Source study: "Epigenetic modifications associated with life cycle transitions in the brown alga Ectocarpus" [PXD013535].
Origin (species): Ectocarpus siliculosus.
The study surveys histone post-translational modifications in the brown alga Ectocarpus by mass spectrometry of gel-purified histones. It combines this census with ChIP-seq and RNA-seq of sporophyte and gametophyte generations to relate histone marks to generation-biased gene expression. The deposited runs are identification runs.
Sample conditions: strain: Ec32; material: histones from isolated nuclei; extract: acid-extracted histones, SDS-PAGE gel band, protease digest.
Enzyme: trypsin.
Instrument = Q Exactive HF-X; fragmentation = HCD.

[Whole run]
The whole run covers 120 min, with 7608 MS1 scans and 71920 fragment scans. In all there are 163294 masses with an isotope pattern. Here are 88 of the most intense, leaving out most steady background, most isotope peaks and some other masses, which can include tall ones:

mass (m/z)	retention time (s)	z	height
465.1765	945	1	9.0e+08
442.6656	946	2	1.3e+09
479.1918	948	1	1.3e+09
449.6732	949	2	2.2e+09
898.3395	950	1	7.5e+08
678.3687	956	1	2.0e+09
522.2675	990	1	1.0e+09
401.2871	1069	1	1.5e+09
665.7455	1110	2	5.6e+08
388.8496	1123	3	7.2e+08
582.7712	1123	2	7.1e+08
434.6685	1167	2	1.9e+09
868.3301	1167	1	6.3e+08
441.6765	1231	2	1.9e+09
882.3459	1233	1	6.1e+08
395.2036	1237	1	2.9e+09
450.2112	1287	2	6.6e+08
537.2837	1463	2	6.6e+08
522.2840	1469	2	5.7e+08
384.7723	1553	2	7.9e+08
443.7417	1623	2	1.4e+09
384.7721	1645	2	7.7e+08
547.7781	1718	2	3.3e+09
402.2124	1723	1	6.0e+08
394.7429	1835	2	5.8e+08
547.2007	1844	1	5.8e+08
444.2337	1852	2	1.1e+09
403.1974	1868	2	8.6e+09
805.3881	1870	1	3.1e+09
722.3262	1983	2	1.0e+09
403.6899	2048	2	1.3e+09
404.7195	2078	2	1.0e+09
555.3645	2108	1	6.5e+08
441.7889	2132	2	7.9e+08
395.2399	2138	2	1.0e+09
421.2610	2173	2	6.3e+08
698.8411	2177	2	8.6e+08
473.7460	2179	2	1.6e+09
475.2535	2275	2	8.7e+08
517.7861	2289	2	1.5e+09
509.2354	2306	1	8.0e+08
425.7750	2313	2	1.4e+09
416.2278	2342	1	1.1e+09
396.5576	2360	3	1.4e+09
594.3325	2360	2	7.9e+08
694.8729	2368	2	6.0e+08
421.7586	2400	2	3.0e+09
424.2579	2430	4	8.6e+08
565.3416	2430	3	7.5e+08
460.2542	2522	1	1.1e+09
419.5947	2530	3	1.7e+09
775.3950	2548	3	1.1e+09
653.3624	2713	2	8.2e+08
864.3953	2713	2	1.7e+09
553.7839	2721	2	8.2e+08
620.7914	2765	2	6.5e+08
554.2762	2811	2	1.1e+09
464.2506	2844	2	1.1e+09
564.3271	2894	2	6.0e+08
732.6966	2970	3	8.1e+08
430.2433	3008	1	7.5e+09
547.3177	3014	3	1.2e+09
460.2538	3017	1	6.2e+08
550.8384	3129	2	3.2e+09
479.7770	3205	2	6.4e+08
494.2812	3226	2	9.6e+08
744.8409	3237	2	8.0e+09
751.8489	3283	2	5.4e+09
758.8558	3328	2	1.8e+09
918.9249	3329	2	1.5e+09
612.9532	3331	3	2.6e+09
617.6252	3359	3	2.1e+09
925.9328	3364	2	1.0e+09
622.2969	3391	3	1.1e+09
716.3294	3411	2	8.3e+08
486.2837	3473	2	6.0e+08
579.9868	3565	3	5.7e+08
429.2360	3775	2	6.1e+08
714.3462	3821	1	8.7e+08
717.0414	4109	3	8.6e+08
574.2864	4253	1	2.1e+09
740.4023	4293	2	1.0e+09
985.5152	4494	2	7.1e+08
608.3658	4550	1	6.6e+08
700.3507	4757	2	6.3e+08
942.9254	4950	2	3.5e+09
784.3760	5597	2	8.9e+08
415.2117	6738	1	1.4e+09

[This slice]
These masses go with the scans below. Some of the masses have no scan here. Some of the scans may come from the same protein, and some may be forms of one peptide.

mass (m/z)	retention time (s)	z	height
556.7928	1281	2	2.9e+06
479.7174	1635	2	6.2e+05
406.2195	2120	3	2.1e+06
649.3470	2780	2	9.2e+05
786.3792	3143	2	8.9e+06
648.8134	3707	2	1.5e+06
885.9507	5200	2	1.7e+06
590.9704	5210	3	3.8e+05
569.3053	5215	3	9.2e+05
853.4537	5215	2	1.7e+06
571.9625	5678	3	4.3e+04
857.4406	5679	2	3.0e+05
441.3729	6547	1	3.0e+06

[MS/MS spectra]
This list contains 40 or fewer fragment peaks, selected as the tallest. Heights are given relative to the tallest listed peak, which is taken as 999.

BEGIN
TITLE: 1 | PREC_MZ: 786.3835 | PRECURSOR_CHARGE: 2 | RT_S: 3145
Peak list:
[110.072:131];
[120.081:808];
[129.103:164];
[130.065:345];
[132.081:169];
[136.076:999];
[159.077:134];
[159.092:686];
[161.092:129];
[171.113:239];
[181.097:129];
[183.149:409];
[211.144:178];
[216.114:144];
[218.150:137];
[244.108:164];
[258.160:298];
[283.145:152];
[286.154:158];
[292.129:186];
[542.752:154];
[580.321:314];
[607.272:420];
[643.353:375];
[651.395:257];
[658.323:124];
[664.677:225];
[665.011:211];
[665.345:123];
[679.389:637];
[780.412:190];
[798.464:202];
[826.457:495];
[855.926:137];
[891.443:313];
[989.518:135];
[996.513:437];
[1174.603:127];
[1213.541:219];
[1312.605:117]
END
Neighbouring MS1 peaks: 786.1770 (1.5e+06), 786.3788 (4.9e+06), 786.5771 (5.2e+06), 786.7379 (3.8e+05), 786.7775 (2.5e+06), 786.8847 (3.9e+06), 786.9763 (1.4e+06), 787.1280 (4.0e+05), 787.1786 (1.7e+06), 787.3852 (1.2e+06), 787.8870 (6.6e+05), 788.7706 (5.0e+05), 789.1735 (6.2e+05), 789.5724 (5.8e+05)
Ion assignments:
- y2 +AA, 161.09
- b2 +WV, 286.15
- b5 +DKE, 658.32
- b9 2+, 542.75
- b10 +E, 1213.54
- b10 2+, 607.27
- b11 +V, 1312.61
- a2, 258.16
- immonium W, 159.09
Suggested sequence: WVDKEPAEEEVVAA (very likely)
Source protein: 4-hydroxy-3-methylbut-2-en-1-yl diphosphate synthase (ferredoxin), chloroplastic (HDS, D7FRY5)

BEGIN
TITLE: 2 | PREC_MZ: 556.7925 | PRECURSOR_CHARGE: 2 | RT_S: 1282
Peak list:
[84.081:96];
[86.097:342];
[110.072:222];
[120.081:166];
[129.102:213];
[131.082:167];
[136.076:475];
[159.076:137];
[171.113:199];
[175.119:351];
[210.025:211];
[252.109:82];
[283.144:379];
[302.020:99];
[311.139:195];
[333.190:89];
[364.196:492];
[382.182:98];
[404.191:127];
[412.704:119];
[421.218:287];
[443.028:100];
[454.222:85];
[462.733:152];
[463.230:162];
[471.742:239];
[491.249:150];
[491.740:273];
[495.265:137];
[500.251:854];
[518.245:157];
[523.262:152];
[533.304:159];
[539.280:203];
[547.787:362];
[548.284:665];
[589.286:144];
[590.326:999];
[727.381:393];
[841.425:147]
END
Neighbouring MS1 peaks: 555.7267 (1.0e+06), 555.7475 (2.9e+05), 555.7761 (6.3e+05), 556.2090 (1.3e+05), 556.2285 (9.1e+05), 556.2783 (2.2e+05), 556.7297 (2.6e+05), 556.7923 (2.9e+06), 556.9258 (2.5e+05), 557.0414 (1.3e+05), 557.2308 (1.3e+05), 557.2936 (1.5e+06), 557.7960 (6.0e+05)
Ion assignments:
- y1 +R, 175.12
- y3 +SA, 333.19
- y5 +SL, 533.30
- y6 +G, 590.33
- y7 +H, 727.38
- y7 2+, 364.20
- y8 +N, 841.43
- y8 2+, 421.22
- y9 2+ +T, 471.74
- y10 2+ +G, 500.25
- b2 +IG, 171.11
- b5 +TNH, 523.26
- y8-NH3 2+, 412.70
- y9-H2O 2+, 462.73
- y9-NH3 2+, 463.23
- y10-H2O 2+, 491.25
- y10-NH3 2+, 491.74
- a5, 495.27
- parent-H2O 2+, 547.79
- parent-NH3 2+, 548.28
- GT-CO internal, 131.08
- GT internal, 159.08
- NH internal, 252.11
- immonium L/I, 86.10
- immonium H, 110.07
Suggested sequence: IGTNHGSLSAR (near certain)
Source protein: 4-hydroxy-3-methylbut-2-en-1-yl diphosphate synthase (ferredoxin), chloroplastic (HDS, D7FRY5)

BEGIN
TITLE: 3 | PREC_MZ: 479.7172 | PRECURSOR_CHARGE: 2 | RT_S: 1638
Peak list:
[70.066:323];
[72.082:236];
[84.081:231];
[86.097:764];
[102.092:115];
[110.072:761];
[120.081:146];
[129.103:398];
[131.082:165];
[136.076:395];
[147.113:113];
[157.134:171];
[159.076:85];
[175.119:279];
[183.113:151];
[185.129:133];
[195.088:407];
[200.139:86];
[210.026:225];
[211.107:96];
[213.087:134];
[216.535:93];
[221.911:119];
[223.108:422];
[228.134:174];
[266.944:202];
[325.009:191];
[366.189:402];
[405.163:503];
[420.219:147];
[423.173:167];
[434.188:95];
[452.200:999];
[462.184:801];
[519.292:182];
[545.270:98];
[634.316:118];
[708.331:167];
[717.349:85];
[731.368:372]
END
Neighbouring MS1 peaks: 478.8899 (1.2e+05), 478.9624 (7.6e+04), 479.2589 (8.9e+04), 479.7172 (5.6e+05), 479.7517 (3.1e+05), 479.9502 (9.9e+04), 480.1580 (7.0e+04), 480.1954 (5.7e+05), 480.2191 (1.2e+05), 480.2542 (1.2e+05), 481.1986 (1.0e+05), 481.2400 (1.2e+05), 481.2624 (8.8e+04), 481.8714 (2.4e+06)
Ion assignments:
- y1 +R, 175.12
- y5, 545.27
- y6 +Y, 708.33
- a2, 223.11
- immonium P, 70.07
- immonium Y, 136.08
Suggested sequence: SYYGDTPR (likely)
Source protein: 4-hydroxy-3-methylbut-2-en-1-yl diphosphate synthase (ferredoxin), chloroplastic (HDS, D7FRY5), if the peptide is right

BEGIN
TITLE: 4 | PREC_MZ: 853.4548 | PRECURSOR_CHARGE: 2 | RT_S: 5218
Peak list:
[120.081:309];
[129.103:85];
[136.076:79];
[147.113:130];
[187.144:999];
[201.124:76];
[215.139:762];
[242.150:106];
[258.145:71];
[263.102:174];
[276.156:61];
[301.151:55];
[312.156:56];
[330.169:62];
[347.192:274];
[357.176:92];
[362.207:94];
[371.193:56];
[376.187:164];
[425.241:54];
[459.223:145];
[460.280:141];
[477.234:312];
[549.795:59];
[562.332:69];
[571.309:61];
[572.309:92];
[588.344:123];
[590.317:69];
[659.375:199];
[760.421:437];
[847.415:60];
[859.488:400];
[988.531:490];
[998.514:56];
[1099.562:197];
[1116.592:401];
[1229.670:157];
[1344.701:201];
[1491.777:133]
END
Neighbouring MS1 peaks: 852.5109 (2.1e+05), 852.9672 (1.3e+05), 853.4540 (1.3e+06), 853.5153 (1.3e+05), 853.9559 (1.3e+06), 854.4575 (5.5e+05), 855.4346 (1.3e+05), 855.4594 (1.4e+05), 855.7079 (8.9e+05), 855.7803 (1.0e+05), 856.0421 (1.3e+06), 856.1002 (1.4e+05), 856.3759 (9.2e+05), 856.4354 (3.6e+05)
Ion assignments:
- y1 +K, 147.11
- y2 +E, 276.16
- y3 +A, 347.19
- y4 +I, 460.28
- y6 +AQ, 659.38
- y7 +T, 760.42
- y8 +V, 859.49
- y9 +E, 988.53
- y10 +Q, 1116.59
- y11 +L, 1229.67
- y12 +D, 1344.70
- y13 +F, 1491.78
- b2 +TL, 215.14
- b3 +F, 362.21
- b4 +D, 477.23
- b5 +L, 590.32
- b7 +QE, 847.42
- y1-H2O, 129.10
- y2-H2O, 258.15
- y3-NH3, 330.17
- y5-NH3, 571.31
- y10-NH3, 1099.56
- y10-H2O 2+, 549.80
- b4-H2O, 459.22
- b5-H2O, 572.31
- a2, 187.14
- VT internal, 201.12
- LQ internal, 242.15
- FD internal, 263.10
- TAQ internal, 301.15
- DLQ internal, 357.18
- LQE internal, 371.19
- LFD internal, 376.19
- immonium F, 120.08
Suggested sequence: TLFDLQEVTAQIAEK (near certain)
Source protein: 4-hydroxy-3-methylbut-2-en-1-yl diphosphate synthase (ferredoxin), chloroplastic (HDS, D7FRY5)

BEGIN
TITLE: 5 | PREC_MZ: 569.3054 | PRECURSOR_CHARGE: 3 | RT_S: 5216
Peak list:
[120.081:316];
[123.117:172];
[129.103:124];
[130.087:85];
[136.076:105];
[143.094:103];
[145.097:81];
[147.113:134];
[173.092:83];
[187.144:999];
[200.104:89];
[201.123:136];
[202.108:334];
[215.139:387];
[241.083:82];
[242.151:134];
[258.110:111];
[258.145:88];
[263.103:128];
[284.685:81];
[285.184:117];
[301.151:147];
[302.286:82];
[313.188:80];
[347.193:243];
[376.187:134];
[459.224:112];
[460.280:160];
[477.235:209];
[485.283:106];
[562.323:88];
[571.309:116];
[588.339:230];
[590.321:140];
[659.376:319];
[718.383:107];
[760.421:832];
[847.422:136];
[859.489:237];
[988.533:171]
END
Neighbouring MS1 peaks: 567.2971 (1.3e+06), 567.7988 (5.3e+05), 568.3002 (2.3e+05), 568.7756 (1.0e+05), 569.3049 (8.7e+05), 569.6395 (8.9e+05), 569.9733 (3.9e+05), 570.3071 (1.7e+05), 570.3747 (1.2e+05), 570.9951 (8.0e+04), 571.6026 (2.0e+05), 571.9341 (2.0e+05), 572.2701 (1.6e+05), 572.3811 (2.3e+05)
The same neutral mass as scan 4, in a different charge state and at about the same time. Recurring here: that scan's b7, y1, y3, y4, y6, y7, y8 and y9.
Ion assignments:
- y1 +K, 147.11
- y3 +AE, 347.19
- y4 +I, 460.28
- y5 +Q, 588.34
- y6 +A, 659.38
- y7 +T, 760.42
- y8 +V, 859.49
- y9 +E, 988.53
- b2 +TL, 215.14
- b4 +FD, 477.24
- b5 +L, 590.32
- b6 +Q, 718.38
- b7 +E, 847.42
- y1-H2O, 129.10
- y1-NH3, 130.09
- y2-H2O, 258.15
- y5-NH3, 571.31
- b4-H2O, 459.22
- a2, 187.14
- a5, 562.32
- TA-CO internal, 145.10
- TA internal, 173.09
- AQ internal, 200.10
- VT internal, 201.12
- LQ internal, 242.15
- QE internal, 258.11
- FD internal, 263.10
- TAQ internal, 301.15
- AQI internal, 313.19
- LFD internal, 376.19
- immonium F, 120.08
Suggested sequence: TLFDLQEVTAQIAEK (near certain)
Source protein: 4-hydroxy-3-methylbut-2-en-1-yl diphosphate synthase (ferredoxin), chloroplastic (HDS, D7FRY5)

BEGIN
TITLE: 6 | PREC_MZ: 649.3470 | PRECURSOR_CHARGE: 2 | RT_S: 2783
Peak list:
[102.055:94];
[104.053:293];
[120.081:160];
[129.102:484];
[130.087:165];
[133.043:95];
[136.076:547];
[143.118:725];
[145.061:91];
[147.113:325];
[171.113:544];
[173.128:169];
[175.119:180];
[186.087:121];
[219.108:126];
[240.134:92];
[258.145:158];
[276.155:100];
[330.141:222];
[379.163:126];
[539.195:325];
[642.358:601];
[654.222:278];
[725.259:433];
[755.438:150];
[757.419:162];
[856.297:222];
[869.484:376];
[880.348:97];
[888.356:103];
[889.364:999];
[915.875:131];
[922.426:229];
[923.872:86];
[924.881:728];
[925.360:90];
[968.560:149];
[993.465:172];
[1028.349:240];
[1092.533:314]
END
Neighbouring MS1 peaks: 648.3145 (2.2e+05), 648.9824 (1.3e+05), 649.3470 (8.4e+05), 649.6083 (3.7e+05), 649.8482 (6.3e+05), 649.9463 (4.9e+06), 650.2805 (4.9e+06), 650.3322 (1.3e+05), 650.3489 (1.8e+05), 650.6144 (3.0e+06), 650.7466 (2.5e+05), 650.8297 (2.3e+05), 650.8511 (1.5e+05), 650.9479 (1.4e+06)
Ion assignments:
- y1 +R, 175.12
- y6, 642.36
- y7 +L, 755.44
- y8 +N, 869.48
- y9 +V, 968.56
- b2 +SG, 145.06
- b4 +GQ, 330.14
- b10-NH3, 922.43
- b11-NH3, 993.47
- immonium E, 102.06
Suggested sequence: SGGQVNLPEGAIR (near certain)
Source protein: 4-hydroxy-3-methylbut-2-en-1-yl diphosphate synthase (ferredoxin), chloroplastic (HDS, D7FRY5)

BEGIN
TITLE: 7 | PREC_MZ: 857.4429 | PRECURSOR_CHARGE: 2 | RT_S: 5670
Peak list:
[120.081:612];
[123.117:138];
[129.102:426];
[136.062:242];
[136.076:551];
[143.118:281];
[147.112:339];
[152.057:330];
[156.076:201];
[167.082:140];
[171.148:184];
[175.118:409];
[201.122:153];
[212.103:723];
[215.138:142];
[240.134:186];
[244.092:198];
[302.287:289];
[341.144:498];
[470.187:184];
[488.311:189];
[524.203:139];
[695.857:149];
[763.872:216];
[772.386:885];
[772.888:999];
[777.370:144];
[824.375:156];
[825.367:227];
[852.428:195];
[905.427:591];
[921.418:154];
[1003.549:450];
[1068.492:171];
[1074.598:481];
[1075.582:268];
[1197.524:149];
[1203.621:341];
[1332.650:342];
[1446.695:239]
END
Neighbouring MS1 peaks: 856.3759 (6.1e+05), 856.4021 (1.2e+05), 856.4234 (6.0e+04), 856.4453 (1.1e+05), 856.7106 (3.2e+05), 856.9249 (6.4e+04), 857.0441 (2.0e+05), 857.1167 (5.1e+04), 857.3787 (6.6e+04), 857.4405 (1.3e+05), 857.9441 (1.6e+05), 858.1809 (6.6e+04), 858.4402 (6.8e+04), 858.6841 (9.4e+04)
Ion assignments:
- y1 +K, 147.11
- y4 +DLI, 488.31
- y9, 1003.55
- y10 +A, 1074.60
- y11 +E, 1203.62
- y12 +E, 1332.65
- y13 +N, 1446.70
- y14 2+ +P, 772.39
- y1-H2O, 129.10
- y14-NH3 2+, 763.87
- a2, 143.12
- PNE internal, 341.14
- PNEE internal, 470.19
- y14 2+ iso1, 772.89
Suggested sequence: GIPNEEACDALIDLIK (near certain)
Source protein: 4-hydroxy-3-methylbut-2-en-1-yl diphosphate synthase (ferredoxin), chloroplastic (HDS, D7FRY5)

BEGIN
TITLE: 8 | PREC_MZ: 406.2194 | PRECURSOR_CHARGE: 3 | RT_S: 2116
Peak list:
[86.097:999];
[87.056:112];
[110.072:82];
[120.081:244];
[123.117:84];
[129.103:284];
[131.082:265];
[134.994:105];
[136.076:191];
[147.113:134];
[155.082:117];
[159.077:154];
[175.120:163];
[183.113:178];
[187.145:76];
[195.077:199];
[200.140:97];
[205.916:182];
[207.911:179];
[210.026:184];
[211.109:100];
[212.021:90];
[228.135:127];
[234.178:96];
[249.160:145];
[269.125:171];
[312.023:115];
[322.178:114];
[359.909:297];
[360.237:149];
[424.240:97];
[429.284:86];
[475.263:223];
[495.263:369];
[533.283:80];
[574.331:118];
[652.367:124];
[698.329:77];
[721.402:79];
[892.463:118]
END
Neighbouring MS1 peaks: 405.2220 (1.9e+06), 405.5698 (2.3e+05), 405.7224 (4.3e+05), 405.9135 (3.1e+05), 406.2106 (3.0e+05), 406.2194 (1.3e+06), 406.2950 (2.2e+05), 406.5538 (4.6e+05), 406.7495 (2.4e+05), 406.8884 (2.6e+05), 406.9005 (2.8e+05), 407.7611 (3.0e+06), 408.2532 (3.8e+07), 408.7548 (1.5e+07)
Ion assignments:
- y1 +K, 147.11
- y3 +GR, 360.24
- y4 +D, 475.26
- y5 +V, 574.33
- y6 +F, 721.40
- y8 +GN, 892.46
- y9 2+ +P, 495.26
- b2 +IN, 228.14
- y1-H2O, 129.10
- b2-NH3, 211.11
- a2, 200.14
- PG internal, 155.08
- NPG internal, 269.13
- immonium L/I, 86.10
- immonium N, 87.06
- immonium F, 120.08
Suggested sequence: INPGNFVDGRK (near certain)
Source protein: 4-hydroxy-3-methylbut-2-en-1-yl diphosphate synthase (ferredoxin), chloroplastic (HDS, D7FRY5)

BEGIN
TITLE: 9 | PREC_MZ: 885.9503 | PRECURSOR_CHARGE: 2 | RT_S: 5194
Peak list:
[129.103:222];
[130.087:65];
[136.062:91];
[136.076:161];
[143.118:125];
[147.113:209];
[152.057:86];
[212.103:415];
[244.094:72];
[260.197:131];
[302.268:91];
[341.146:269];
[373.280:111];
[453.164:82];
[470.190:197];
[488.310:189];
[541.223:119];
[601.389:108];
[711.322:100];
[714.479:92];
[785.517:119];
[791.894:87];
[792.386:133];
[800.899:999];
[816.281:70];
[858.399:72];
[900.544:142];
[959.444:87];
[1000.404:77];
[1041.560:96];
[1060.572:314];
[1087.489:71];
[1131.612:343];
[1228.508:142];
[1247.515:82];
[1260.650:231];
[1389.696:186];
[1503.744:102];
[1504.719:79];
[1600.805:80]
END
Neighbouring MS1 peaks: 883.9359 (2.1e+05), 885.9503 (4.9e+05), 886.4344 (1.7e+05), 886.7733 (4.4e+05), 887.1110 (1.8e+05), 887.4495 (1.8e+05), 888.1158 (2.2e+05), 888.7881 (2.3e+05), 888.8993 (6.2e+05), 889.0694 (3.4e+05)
Against scan 7, the neutral mass is about 57.01 Da heavier. Recurring here: that scan's y1 and y4. Shifted by that mass, divided by the ion's charge: that scan's y9 to 1060.57, y10 to 1131.61, y11 to 1260.65, y14 2+ to 800.90.
Ion assignments:
- y1 +K, 147.11
- y2 +I, 260.20
- y3 +L, 373.28
- y4 +D, 488.31
- y5 +I, 601.39
- y6 +L, 714.48
- y7 +A, 785.52
- y8 +D, 900.54
- y9 +C(cam), 1060.57
- y10 +A, 1131.61
- y11 +E, 1260.65
- y12 +E, 1389.70
- y13 +N, 1503.74
- y14 +P, 1600.81
- y14 2+, 800.90
- y1-H2O, 129.10
- y1-NH3, 130.09
- y14-H2O 2+, 791.89
- y14-NH3 2+, 792.39
- a2, 143.12
- PN internal, 212.10
- NE internal, 244.09
- PNE internal, 341.15
- PNEE internal, 470.19
- PNEEA internal, 541.22
Suggested sequence: GIPNEEAC(cam)DALIDLIK (near certain)
Source protein: 4-hydroxy-3-methylbut-2-en-1-yl diphosphate synthase (ferredoxin), chloroplastic (HDS, D7FRY5)

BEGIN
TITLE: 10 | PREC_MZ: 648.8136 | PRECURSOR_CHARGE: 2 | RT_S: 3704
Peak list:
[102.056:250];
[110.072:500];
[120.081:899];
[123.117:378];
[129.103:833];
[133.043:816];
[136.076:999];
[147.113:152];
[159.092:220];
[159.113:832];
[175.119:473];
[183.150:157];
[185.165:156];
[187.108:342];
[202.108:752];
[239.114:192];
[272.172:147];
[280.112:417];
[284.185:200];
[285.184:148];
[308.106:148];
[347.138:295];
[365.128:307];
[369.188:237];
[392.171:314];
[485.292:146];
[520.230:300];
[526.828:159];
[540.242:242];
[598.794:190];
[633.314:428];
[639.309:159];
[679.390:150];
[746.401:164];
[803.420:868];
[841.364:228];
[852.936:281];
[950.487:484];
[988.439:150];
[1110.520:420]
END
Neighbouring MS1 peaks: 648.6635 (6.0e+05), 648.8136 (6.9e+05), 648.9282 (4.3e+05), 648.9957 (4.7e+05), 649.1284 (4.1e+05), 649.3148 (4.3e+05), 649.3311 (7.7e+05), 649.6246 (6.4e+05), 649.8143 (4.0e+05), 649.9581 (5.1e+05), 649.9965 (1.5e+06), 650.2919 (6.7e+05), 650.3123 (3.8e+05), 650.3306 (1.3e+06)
Ion assignments:
- y1 +R, 175.12
- y3 +GC(cam), 392.17
- y4 +Q, 520.23
- y5 +L, 633.31
- y6 +L, 746.40
- y7 +G, 803.42
- y8 +F, 950.49
- y9 +C(cam), 1110.52
- b2 +SV, 187.11
- b3 +C(cam), 347.14
- a2, 159.11
- C(cam)F-CO internal, 280.11
- C(cam)F internal, 308.11
- C(cam)FG internal, 365.13
- immonium F, 120.08
- immonium C(cam), 133.04
Suggested sequence: SVC(cam)FGLLQGC(cam)R (near certain)
Source protein: 4-hydroxy-3-methylbut-2-en-1-yl diphosphate synthase (ferredoxin), chloroplastic (HDS, D7FRY5)
Probable second peptide in the scan: VLKPGGELYFSDVYSDR [z=3] - y4 540.24, y5 639.31, y7 841.36, y8 988.44

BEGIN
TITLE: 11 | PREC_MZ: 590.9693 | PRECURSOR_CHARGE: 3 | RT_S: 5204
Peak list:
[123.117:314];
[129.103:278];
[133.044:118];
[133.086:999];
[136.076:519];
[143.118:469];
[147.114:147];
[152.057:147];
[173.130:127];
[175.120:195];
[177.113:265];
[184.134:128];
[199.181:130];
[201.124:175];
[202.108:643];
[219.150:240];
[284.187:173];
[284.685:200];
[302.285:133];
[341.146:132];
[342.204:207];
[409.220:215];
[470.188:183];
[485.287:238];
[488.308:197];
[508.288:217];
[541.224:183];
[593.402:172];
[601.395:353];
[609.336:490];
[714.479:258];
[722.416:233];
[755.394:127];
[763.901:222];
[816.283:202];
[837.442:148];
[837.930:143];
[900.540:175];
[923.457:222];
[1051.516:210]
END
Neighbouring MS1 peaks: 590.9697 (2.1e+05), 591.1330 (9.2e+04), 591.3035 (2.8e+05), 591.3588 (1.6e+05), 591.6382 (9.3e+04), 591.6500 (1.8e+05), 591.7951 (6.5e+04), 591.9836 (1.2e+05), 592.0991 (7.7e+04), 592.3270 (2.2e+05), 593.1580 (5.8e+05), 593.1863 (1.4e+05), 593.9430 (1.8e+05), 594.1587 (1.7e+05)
The same neutral mass as scan 9, at another charge and at about the same time. Shared peaks include scan 9's y1, y4, y5, y6 and y8.
Ion assignments:
- y1 +K, 147.11
- y4 +DLI, 488.31
- y5 +I, 601.40
- y6 +L, 714.48
- y8 +DA, 900.54
- y1-H2O, 129.10
- a2, 143.12
- immonium C(cam), 133.04
Suggested sequence: GIPNEEAC(cam)DALIDLIK (very likely)
Source protein: 4-hydroxy-3-methylbut-2-en-1-yl diphosphate synthase (ferredoxin), chloroplastic (HDS, D7FRY5)

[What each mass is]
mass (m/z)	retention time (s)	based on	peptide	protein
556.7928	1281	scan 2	IGTNHGSLSAR	HDS
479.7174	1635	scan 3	SYYGDTPR (uncertain)	HDS, if the peptide is right
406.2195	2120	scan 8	INPGNFVDGRK	HDS
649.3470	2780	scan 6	SGGQVNLPEGAIR	HDS
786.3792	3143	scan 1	WVDKEPAEEEVVAA	HDS
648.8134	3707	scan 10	SVC(cam)FGLLQGC(cam)R	HDS
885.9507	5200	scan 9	GIPNEEAC(cam)DALIDLIK	HDS
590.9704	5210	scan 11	GIPNEEAC(cam)DALIDLIK	HDS
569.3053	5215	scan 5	TLFDLQEVTAQIAEK	HDS
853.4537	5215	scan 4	TLFDLQEVTAQIAEK	HDS
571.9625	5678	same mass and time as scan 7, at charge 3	GIPNEEACDALIDLIK	HDS
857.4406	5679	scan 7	GIPNEEACDALIDLIK	HDS
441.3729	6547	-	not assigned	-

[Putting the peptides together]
- Scans 1, 2, 4, 5, 6, 7, 8, 9, 10 and 11: 7 peptides of 4-hydroxy-3-methylbut-2-en-1-yl diphosphate synthase (ferredoxin), chloroplastic (HDS, D7FRY5). These scans cover residues 131-141, 181-191, 455-467, 572-582, 599-613, 662-677 and 682-695 of its 695 residues. Scan 3 may belong here too.